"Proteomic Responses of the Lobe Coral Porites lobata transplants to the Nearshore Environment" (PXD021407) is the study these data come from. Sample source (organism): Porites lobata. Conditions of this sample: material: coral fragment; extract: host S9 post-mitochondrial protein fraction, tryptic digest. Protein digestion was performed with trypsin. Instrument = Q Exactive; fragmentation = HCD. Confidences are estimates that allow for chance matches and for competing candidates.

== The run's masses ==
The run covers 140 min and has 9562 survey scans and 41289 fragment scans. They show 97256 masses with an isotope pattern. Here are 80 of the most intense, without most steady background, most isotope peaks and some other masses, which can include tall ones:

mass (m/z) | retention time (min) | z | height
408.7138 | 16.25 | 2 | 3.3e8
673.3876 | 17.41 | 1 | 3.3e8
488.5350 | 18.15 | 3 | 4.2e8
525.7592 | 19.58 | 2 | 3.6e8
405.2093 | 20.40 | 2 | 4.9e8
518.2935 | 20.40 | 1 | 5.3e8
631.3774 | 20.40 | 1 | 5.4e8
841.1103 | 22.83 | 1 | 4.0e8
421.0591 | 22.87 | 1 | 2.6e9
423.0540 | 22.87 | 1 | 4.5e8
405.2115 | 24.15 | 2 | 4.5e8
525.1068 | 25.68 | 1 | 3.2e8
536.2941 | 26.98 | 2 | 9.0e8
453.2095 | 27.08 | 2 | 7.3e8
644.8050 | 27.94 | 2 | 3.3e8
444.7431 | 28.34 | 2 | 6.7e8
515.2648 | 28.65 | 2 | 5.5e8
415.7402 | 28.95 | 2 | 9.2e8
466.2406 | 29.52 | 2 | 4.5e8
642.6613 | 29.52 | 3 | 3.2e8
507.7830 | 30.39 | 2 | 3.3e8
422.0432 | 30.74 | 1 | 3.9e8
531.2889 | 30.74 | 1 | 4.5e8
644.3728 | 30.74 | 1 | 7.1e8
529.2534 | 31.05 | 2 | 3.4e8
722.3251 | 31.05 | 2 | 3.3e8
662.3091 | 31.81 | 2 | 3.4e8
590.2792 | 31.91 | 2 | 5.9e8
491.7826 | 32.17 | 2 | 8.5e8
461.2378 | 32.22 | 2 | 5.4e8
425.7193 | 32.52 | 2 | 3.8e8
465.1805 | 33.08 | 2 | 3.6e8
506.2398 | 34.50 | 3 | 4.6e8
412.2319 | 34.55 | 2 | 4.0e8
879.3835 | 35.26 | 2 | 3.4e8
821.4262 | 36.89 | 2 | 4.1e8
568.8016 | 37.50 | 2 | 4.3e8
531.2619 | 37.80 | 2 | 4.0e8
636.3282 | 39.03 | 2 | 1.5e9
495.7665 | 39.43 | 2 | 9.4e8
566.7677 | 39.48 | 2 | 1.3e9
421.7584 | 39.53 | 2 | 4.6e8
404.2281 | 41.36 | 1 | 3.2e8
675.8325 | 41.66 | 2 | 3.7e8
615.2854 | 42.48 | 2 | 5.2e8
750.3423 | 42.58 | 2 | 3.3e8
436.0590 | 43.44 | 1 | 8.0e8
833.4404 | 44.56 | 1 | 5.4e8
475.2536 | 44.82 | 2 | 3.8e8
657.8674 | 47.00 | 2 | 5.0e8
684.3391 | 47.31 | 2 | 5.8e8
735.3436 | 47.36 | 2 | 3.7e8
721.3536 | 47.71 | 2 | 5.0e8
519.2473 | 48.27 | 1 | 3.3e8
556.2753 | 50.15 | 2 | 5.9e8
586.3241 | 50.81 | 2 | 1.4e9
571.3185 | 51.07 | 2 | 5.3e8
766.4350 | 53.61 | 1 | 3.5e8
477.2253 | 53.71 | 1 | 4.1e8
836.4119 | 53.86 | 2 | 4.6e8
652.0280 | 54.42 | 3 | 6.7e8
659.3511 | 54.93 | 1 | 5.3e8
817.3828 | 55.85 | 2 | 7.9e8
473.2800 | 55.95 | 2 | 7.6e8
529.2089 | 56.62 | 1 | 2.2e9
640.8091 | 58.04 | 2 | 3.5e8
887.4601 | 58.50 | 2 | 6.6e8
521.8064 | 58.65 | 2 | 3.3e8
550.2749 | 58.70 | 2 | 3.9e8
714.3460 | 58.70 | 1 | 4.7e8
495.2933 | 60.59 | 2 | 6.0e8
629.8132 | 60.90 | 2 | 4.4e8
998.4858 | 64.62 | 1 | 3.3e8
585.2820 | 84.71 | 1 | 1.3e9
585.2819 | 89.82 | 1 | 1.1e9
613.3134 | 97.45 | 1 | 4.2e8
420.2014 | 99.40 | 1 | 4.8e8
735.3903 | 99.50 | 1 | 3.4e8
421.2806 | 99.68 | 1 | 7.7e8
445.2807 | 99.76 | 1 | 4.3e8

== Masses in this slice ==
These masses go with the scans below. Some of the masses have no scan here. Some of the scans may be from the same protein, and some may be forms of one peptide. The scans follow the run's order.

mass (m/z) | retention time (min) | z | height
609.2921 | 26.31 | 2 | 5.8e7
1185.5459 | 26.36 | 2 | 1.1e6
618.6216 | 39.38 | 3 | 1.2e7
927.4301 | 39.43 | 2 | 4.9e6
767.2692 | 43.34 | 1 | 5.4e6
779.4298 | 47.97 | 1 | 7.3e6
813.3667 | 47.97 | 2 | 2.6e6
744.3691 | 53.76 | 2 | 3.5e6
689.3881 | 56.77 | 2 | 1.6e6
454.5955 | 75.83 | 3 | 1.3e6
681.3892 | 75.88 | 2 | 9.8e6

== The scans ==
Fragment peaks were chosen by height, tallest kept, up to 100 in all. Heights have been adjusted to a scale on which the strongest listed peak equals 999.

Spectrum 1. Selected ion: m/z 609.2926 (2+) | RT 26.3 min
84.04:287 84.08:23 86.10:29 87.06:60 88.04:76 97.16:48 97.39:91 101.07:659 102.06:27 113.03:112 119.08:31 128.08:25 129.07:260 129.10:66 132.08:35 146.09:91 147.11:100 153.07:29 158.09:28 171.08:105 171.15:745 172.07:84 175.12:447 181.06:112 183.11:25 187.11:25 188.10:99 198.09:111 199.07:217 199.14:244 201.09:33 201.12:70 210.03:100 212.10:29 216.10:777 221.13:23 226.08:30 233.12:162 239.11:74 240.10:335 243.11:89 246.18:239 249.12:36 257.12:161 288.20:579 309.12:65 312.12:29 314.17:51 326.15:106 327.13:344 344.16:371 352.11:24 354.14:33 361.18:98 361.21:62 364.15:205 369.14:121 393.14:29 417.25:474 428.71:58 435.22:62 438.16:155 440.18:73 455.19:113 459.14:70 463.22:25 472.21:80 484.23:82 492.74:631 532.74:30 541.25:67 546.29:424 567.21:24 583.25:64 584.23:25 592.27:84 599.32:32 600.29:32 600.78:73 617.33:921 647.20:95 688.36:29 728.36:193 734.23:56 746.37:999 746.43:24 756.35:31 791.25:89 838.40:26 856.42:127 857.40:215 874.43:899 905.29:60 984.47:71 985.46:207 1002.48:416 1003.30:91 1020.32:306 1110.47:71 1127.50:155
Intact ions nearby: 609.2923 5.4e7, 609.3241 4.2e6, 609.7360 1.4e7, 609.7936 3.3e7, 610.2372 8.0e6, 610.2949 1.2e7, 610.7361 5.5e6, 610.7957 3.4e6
Peak assignments: 175.12: y1, 288.20: y2, 417.25: y3, 546.29: y4, 617.33: y5, 746.37: y6, 874.43: y7, 1002.48: y8, 216.10: b2, 344.16: b3, 472.21: b4, 158.09: y1-NH3, 599.32: y5-H2O, 728.36: y6-H2O, 856.42: y7-H2O, 857.40: y7-NH3, 428.71: y7-H2O++, 984.47: y8-H2O, 985.46: y8-NH3, 492.74: y8-H2O++, 198.09: b2-H2O, 199.07: b2-NH3, 326.15: b3-H2O, 327.13: b3-NH3, 455.19: b4-NH3, 584.23: b5-NH3, 188.10: a2, 600.29: prec-H2O++, 600.78: prec-NH3++, 201.09: int(EA), 243.11: int(NQ), 257.12: int(QQ), 84.04: imm. E-H2O, 86.10: imm. L/I, 87.06: imm. N, 101.07: imm. Q, 102.06: imm. E
Assignment: TNQQEAEELR - very high, 99%
Protein: Glycosyltransferase (PLOB_00009608, A0ABN8QT91)

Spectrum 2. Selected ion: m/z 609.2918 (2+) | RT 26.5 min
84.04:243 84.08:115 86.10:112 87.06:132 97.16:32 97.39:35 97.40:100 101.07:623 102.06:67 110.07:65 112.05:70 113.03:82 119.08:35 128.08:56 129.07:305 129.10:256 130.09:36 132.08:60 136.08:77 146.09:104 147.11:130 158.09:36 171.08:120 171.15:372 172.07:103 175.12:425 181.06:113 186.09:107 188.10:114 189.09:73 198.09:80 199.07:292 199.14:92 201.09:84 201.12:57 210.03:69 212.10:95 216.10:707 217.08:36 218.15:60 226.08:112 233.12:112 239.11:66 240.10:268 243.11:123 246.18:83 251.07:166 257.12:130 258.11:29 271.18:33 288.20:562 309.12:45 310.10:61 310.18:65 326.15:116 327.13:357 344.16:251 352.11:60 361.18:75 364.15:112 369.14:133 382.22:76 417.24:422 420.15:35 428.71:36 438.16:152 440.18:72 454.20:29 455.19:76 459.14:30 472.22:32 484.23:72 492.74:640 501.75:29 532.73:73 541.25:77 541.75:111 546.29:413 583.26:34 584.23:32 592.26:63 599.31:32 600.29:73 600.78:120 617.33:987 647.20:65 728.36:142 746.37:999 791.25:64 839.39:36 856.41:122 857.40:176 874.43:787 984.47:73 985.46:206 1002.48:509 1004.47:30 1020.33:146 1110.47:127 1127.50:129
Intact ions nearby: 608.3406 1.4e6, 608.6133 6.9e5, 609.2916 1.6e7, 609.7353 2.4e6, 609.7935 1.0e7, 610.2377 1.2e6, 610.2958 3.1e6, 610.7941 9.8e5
The same precursor as scan 1 and at about the same time. Shared peaks include scan 1's y1, y2, y3, y4, y5, y6, y7 and y8.
Peak assignments: 175.12: y1, 288.20: y2, 417.24: y3, 546.29: y4, 617.33: y5, 746.37: y6, 874.43: y7, 1002.48: y8, 501.75: y8++, 216.10: b2, 344.16: b3, 472.22: b4, 158.09: y1-NH3, 271.18: y2-NH3, 599.31: y5-H2O, 728.36: y6-H2O, 856.41: y7-H2O, 857.40: y7-NH3, 428.71: y7-H2O++, 984.47: y8-H2O, 985.46: y8-NH3, 492.74: y8-H2O++, 198.09: b2-H2O, 199.07: b2-NH3, 326.15: b3-H2O, 327.13: b3-NH3, 454.20: b4-H2O, 455.19: b4-NH3, 584.23: b5-NH3, 188.10: a2, 600.29: prec-H2O++, 600.78: prec-NH3++, 201.09: int(EA), 240.10: int(QE-H2O), 243.11: int(NQ), 257.12: int(QQ), 258.11: int(QE), 84.04: imm. E-H2O, 86.10: imm. L/I, 87.06: imm. N, 101.07: imm. Q, 102.06: imm. E
Assignment: TNQQEAEELR - very high, 99%
Protein: Glycosyltransferase (PLOB_00009608, A0ABN8QT91)

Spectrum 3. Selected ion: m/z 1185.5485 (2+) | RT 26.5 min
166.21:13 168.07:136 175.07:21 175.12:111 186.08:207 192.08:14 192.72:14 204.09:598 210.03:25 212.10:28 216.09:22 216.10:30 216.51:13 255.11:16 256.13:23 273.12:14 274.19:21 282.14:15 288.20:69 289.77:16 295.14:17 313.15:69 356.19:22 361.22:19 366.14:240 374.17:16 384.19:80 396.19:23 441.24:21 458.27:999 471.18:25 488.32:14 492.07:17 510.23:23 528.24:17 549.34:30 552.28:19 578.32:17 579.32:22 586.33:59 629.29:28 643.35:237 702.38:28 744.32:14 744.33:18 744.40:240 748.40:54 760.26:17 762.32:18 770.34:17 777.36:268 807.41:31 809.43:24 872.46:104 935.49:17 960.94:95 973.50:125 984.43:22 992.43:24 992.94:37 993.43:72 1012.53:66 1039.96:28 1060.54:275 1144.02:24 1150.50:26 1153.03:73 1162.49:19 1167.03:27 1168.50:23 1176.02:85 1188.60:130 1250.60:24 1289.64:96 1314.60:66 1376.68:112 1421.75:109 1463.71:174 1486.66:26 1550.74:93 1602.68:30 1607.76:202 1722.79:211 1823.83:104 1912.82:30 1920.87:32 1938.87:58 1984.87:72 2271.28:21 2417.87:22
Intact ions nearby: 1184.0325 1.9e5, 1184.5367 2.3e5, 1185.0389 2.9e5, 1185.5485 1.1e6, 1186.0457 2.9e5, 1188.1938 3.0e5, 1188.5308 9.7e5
Peak assignments: 175.12: y1, 274.19: y2, 361.22: y3, 458.27: y4, 586.33: y5, 643.35: y6, 744.40: y7, 872.46: y8, 973.50: y9, 1060.54: y10, 1188.60: y11, 1289.64: y12, 1376.68: y13, 1463.71: y14, 1550.74: y15, 1607.76: y16, 1722.79: y17, 1823.83: y18, 175.07: b2, 762.32: b8, 441.24: y4-NH3, 960.94: y19-NH3++, 1039.96: y21-NH3++, 256.13: b3-H2O, 313.15: b4-H2O, 528.24: b6-H2O, 629.29: b7-H2O, 744.32: b8-H2O, 216.10: int(TN), 255.11: int(GTN-H2O), 273.12: int(GTN), 374.17: int(GTNT), 384.19: int(TGQP)
Assignment: SSVGTNTN[Deamidated]GSSSTQSTQTGQPSVR isolated at M+1 - high, 90%
Protein: Large proline-rich protein BAG6 (PLOB_00001108, A0ABN8N7E2)

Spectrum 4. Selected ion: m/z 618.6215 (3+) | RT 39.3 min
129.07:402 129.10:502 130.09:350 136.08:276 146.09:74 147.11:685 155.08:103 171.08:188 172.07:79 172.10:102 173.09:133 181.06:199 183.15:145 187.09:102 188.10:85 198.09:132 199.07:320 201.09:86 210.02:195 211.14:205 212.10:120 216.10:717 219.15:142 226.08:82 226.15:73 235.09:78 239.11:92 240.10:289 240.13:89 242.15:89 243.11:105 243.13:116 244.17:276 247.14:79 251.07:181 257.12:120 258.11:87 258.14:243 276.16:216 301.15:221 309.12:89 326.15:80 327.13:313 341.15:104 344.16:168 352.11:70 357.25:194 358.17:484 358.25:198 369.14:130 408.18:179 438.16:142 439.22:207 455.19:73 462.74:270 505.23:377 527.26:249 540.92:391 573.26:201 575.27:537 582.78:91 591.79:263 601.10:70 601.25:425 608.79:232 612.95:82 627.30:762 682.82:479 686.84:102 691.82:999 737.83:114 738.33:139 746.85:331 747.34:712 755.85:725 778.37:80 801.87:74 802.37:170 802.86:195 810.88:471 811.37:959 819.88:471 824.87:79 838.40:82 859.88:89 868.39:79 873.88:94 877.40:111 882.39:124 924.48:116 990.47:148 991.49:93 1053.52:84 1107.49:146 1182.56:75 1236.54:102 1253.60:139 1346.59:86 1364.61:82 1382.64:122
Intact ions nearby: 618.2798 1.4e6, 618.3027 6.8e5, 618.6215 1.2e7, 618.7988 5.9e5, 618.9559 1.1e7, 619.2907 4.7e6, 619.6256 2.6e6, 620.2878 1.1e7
Against scan 1, this peptide measures about 636.27 Da heavier. The peaks in common include scan 1's b2 and b3. Shifted by that mass: that scan's y2 to 924.48 (y7 here), y3 to 1053.52 (y8 here), y4 to 1182.56 (y9 here), y5 to 1253.60 (y10 here), y6 to 1382.64 (y11 here).
Peak assignments: 147.11: y1, 276.16: y2, 439.22: y3, 924.48: y7, 462.74: y7++, 1053.52: y8, 527.26: y8++, 1182.56: y9, 591.79: y9++, 1253.60: y10, 627.30: y10++, 1382.64: y11, 691.82: y11++, 755.85: y12++, 819.88: y13++, 216.10: b2, 344.16: b3, 129.10: y1-H2O, 130.09: y1-NH3, 258.14: y2-H2O, 582.78: y9-H2O++, 682.82: y11-H2O++, 746.85: y12-H2O++, 747.34: y12-NH3++, 810.88: y13-H2O++, 811.37: y13-NH3++, 868.39: y14-NH3++, 198.09: b2-H2O, 199.07: b2-NH3, 326.15: b3-H2O, 327.13: b3-NH3, 455.19: b4-NH3, 188.10: a2, 612.95: prec-NH3+++, 173.09: int(EA-CO), 201.09: int(EA), 240.10: int(QE-H2O), 243.11: int(NQ), 243.13: int(EL), 257.12: int(QQ), 258.11: int(QE), 136.08: imm. Y
Assignment: TNQQEAEELRSEYEK - very high, 99%
Protein: Glycosyltransferase (PLOB_00009608, A0ABN8QT91)

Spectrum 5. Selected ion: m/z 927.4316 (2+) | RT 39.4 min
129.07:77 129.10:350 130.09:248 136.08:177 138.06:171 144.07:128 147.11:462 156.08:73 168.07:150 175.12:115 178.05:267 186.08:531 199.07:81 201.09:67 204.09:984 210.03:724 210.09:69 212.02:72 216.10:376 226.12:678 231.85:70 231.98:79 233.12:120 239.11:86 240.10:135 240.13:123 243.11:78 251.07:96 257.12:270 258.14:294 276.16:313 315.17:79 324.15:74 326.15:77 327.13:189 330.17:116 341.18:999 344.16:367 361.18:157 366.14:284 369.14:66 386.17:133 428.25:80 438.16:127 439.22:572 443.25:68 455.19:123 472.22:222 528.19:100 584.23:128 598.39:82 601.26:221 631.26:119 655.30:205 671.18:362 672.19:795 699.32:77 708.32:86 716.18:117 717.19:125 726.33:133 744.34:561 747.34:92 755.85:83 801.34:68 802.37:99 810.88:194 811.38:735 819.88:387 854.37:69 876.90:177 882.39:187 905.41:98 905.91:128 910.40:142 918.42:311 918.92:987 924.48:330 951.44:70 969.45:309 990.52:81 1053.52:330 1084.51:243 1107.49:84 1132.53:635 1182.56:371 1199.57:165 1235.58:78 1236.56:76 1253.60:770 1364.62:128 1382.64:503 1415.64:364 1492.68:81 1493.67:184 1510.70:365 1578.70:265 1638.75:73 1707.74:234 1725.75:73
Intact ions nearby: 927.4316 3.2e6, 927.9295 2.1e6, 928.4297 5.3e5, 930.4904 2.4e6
The same neutral mass as scan 4, in a different charge state and at about the same time. Shared peaks include that scan's y3, y7, y8, y9, y10, y11, y12++ and y13++.
Peak assignments: 147.11: y1, 276.16: y2, 439.22: y3, 655.30: y5, 924.48: y7, 1053.52: y8, 1182.56: y9, 1253.60: y10, 1382.64: y11, 1510.70: y12, 755.85: y12++, 1638.75: y13, 819.88: y13++, 876.90: y14++, 216.10: b2, 344.16: b3, 472.22: b4, 601.26: b5, 801.34: b7, 1199.57: b10, 1415.64: b12, 708.32: b12++, 1578.70: b13, 1707.74: b14, 854.37: b14++, 129.10: y1-H2O, 130.09: y1-NH3, 258.14: y2-H2O, 1235.58: y10-H2O, 1364.62: y11-H2O, 1493.67: y12-NH3, 747.34: y12-NH3++, 810.88: y13-H2O++, 811.38: y13-NH3++, 199.07: b2-NH3, 326.15: b3-H2O, 327.13: b3-NH3, 455.19: b4-NH3, 584.23: b5-NH3, 699.32: b12-H2O++, 918.42: prec-H2O++, 918.92: prec-NH3++, 201.09: int(EA), 243.11: int(NQ), 257.12: int(QQ), 386.17: int(QQE), 136.08: imm. Y
Assignment: TNQQEAEELRSEYEK - very high, 99%
Protein: Glycosyltransferase (PLOB_00009608, A0ABN8QT91)

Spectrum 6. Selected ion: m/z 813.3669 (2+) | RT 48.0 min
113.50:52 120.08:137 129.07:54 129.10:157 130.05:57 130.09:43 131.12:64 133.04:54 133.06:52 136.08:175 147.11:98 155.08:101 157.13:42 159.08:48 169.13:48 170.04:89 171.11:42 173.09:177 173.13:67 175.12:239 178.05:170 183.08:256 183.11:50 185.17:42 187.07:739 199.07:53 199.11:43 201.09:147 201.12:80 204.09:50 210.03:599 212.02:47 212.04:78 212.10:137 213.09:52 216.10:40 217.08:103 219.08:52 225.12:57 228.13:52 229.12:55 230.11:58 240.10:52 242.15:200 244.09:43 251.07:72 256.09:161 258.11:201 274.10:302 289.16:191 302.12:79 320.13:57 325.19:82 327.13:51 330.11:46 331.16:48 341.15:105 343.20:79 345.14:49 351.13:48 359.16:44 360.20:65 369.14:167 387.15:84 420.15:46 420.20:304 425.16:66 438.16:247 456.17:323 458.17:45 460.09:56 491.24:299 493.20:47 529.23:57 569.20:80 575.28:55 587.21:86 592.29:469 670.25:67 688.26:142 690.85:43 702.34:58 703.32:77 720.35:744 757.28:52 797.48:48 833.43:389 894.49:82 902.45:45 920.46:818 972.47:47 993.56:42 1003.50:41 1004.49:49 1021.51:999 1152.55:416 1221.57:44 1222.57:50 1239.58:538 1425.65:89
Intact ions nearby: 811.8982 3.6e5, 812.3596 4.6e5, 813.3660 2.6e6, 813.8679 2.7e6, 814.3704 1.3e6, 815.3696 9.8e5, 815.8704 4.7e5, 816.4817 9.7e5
Peak assignments: 175.12: y1, 289.16: y2, 420.20: y3, 491.24: y4, 592.29: y5, 720.35: y6, 833.43: y7, 920.46: y8, 1021.51: y9, 1152.55: y10, 1239.58: y11, 1425.65: y13, 201.09: b2, 258.11: b3, 387.15: b4, 702.34: y6-H2O, 703.32: y6-NH3, 902.45: y8-H2O, 1003.50: y9-H2O, 1004.49: y9-NH3, 1221.57: y11-H2O, 183.08: b2-H2O, 240.10: b3-H2O, 369.14: b4-H2O, 456.17: b5-H2O, 587.21: b6-H2O, 688.26: b7-H2O, 173.09: a2, 230.11: a3, 359.16: a4, 129.07: int(AG), 159.08: int(GE-CO), 173.13: int(SI-CO), 183.11: int(SI-H2O), 187.07: int(GE), 199.07: int(ES-H2O), 201.12: int(SI), 217.08: int(ES), 219.08: int(SM), 242.15: int(IQ), 256.09: int(GES-H2O), 274.10: int(GES), 302.12: int(SMT-H2O), 320.13: int(SMT), 325.19: int(IQT-H2O), 343.20: int(IQT), 345.14: int(AGES), 1222.57: y11-H2O isotope
Assignment: EAGESMTSIQTAMNR - very high, 99%
Protein: Large proline-rich protein BAG6 (PLOB_00001108, A0ABN8N7E2)

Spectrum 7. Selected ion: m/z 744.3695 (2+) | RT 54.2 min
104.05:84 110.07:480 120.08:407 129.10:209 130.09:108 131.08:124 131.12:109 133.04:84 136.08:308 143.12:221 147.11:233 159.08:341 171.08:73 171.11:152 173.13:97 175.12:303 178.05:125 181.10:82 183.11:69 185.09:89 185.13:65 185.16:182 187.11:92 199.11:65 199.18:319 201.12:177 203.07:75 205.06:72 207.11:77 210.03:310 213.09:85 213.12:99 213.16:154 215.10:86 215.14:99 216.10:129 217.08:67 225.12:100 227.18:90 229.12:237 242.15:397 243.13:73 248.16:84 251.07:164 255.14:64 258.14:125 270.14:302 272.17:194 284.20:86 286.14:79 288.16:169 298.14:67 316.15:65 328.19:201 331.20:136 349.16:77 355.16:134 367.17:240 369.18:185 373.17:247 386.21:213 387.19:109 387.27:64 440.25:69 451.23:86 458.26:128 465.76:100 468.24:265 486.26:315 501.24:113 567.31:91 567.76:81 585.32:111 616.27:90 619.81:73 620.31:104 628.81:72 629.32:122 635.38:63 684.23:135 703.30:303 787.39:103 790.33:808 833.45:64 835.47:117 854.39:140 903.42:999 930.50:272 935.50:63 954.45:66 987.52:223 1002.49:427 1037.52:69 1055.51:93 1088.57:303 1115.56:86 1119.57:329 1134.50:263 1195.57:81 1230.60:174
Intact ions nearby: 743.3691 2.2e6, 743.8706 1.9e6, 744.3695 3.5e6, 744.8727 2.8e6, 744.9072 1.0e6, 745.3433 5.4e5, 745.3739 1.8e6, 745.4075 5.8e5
Peak assignments: 175.12: y1, 272.17: y2, 386.21: y3, 501.24: y4, 616.27: y5, 703.30: y6, 790.33: y7, 903.42: y8, 1002.49: y9, 1115.56: y10, 1230.60: y11, 159.08: b2, 258.14: b3, 373.17: b4, 486.26: b5, 585.32: b6, 255.14: y2-NH3, 355.16: b4-H2O, 468.24: b5-H2O, 567.31: b6-H2O, 131.08: a2, 458.26: a5, 270.14: int(LSS-H2O), 286.14: int(AVD), 288.16: int(LSS), 328.19: int(VDL)
Assignment: SAVDLVLSSDDNPR - very high, 99%
Protein: Large proline-rich protein BAG6 (PLOB_00001108, A0ABN8N7E2)

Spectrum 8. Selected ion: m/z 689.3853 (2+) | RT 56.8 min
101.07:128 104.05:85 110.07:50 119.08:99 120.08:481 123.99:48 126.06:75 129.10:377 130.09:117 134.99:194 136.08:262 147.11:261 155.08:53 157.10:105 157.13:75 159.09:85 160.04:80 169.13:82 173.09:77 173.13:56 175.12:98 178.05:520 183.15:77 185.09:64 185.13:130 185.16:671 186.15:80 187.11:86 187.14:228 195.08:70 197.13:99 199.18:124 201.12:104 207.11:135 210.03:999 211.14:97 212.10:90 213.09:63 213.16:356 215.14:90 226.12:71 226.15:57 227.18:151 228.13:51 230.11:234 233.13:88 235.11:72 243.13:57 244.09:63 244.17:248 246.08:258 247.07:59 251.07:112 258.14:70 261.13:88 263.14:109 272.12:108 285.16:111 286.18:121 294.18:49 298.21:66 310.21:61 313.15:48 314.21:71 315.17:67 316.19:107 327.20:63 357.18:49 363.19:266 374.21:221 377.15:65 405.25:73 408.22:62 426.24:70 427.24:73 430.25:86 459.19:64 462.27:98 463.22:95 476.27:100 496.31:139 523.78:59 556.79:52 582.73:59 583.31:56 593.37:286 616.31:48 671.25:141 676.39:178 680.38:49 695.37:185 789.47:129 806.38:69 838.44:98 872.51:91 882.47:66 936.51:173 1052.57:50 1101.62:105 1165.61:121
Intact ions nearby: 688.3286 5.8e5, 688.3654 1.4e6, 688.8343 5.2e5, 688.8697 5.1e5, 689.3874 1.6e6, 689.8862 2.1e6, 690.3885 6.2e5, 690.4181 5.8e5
Peak assignments: 147.11: y1, 363.19: y3, 476.27: y4, 676.39: y6, 789.47: y7, 936.51: y8, 1165.61: y10, 583.31: y10++, 213.16: b2, 314.21: b3, 129.10: y1-H2O, 130.09: y1-NH3, 258.14: y2-H2O, 872.51: y8-CH4SO, 523.78: y9-H2O++, 1101.62: y10-CH4SO, 185.16: a2, 680.38: prec-H2O++, 377.15: int(TQM[Oxidation]), 101.07: imm. Q, 104.05: imm. M
Assignment: LVTQM[Oxidation]LSLISEK - very high, 99%
Protein: Glycosyltransferase (PLOB_00009608, A0ABN8QT91)

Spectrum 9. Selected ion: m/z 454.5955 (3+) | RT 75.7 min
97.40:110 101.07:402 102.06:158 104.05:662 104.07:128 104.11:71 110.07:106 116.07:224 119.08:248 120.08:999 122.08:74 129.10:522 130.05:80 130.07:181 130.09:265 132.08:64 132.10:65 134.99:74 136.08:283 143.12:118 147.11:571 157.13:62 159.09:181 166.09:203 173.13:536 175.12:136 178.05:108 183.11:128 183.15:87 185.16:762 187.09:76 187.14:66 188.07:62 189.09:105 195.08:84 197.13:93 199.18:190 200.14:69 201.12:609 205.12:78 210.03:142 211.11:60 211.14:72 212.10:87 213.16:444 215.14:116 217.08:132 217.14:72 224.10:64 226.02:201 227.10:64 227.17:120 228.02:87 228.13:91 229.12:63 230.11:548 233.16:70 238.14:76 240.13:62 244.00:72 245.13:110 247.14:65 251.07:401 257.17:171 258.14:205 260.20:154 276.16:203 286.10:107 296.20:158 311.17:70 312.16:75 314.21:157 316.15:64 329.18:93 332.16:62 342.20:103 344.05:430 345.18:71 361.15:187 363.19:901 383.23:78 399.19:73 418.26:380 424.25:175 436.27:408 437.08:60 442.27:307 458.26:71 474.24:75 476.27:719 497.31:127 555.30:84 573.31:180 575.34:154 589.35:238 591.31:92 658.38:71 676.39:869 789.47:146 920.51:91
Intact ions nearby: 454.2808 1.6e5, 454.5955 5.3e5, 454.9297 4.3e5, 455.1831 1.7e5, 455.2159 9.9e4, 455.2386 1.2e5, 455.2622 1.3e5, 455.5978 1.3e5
Relative to scan 8, this peptide measures about 15.99 Da lighter. Shared peaks include scan 8's b2, b3, y1, y3, y4, y6 and y7. Shifted by that mass: that scan's y8 to 920.51.
Peak assignments: 147.11: y1, 276.16: y2, 363.19: y3, 476.27: y4, 589.35: y5, 676.39: y6, 789.47: y7, 920.51: y8, 213.16: b2, 314.21: b3, 442.27: b4, 573.31: b5, 129.10: y1-H2O, 130.09: y1-NH3, 258.14: y2-H2O, 345.18: y3-H2O, 458.26: y4-H2O, 658.38: y6-H2O, 296.20: b3-H2O, 424.25: b4-H2O, 555.30: b5-H2O, 185.16: a2, 311.17: int(VTQ-H2O), 329.18: int(VTQ), 332.16: int(MLS), 361.15: int(TQM), 474.24: int(TQML), 101.07: imm. Q, 102.06: imm. E, 104.05: imm. M
Assignment: LVTQMLSLISEK - very high, 99%
Protein: Glycosyltransferase (PLOB_00009608, A0ABN8QT91)

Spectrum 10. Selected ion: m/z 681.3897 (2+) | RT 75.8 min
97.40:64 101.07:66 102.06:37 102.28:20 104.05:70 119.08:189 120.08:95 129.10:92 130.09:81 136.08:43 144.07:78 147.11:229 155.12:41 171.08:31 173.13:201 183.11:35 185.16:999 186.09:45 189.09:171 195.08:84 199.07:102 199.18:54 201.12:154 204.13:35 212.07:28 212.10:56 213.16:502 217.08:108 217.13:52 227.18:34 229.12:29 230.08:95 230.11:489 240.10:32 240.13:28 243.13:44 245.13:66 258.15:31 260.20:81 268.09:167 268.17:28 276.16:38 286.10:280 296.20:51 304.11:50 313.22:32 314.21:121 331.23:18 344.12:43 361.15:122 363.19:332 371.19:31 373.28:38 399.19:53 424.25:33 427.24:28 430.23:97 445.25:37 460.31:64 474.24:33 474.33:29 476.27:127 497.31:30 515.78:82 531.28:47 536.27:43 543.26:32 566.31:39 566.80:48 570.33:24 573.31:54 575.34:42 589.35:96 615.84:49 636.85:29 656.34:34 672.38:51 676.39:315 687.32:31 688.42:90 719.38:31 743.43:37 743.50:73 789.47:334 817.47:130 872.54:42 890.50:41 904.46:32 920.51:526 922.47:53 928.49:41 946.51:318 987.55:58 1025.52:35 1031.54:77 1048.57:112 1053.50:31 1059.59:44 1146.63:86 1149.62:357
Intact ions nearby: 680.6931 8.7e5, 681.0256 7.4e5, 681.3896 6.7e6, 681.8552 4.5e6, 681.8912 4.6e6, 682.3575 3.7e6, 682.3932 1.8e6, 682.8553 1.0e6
Same neutral mass as scan 9, in a different charge state and at about the same time. Recurring here: that scan's y1, y2, y3, y4, y5, y6, y7 and y8.
Peak assignments: 147.11: y1, 276.16: y2, 363.19: y3, 476.27: y4, 589.35: y5, 676.39: y6, 789.47: y7, 920.51: y8, 1048.57: y9, 1149.62: y10, 213.16: b2, 314.21: b3, 573.31: b5, 129.10: y1-H2O, 130.09: y1-NH3, 258.15: y2-H2O, 1031.54: y9-NH3, 515.78: y9-H2O++, 566.31: y10-H2O++, 566.80: y10-NH3++, 615.84: y11-H2O++, 296.20: b3-H2O, 424.25: b4-H2O, 185.16: a2, 672.38: prec-H2O++, 173.13: int(VT-CO), 183.11: int(VT-H2O), 199.18: int(LI-CO), 201.12: int(VT), 212.10: int(TQ-H2O), 227.18: int(LI), 230.11: int(TQ), 361.15: int(TQM), 445.25: int(MLSL), 474.24: int(TQML), 101.07: imm. Q, 102.06: imm. E, 104.05: imm. M
Assignment: LVTQMLSLISEK - very high, 99%
Protein: Glycosyltransferase (PLOB_00009608, A0ABN8QT91)
Probably co-isolated: ESGRPPLGQMPFLVTPEGK, charge 3, m/z 680.69; its peaks: 204.13: y2, 217.08: b2, 430.23: y4, 531.28: y5, 743.43: y7, 890.50: y8, 987.55: y9

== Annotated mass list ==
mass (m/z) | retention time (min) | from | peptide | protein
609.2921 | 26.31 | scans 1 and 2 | TNQQEAEELR | Glycosyltransferase (A0ABN8QT91)
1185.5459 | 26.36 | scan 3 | SSVGTNTN[Deamidated]GSSSTQSTQTGQPSVR isolated at M+1 | Large proline-rich protein BAG6 (A0ABN8N7E2)
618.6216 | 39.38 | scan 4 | TNQQEAEELRSEYEK | Glycosyltransferase (A0ABN8QT91)
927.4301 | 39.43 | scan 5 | TNQQEAEELRSEYEK | Glycosyltransferase (A0ABN8QT91)
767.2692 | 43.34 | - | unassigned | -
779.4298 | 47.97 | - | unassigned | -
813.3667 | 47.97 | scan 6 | EAGESMTSIQTAMNR | Large proline-rich protein BAG6 (A0ABN8N7E2)
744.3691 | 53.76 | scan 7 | SAVDLVLSSDDNPR | Large proline-rich protein BAG6 (A0ABN8N7E2)
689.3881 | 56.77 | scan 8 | LVTQM[Oxidation]LSLISEK | Glycosyltransferase (A0ABN8QT91)
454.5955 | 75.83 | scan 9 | LVTQMLSLISEK | Glycosyltransferase (A0ABN8QT91)
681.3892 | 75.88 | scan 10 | LVTQMLSLISEK | Glycosyltransferase (A0ABN8QT91)

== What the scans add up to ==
- Scans 1, 2, 4, 5, 8, 9 and 10: 3 peptides of Glycosyltransferase (PLOB_00009608, A0ABN8QT91). These scans cover residues 357-371 and 382-393 of its 393 residues.
- Scans 3, 6 and 7: 3 peptides of Large proline-rich protein BAG6 (PLOB_00001108, A0ABN8N7E2). These scans cover residues 235-249, 424-447 and 830-843 of its 1144 residues.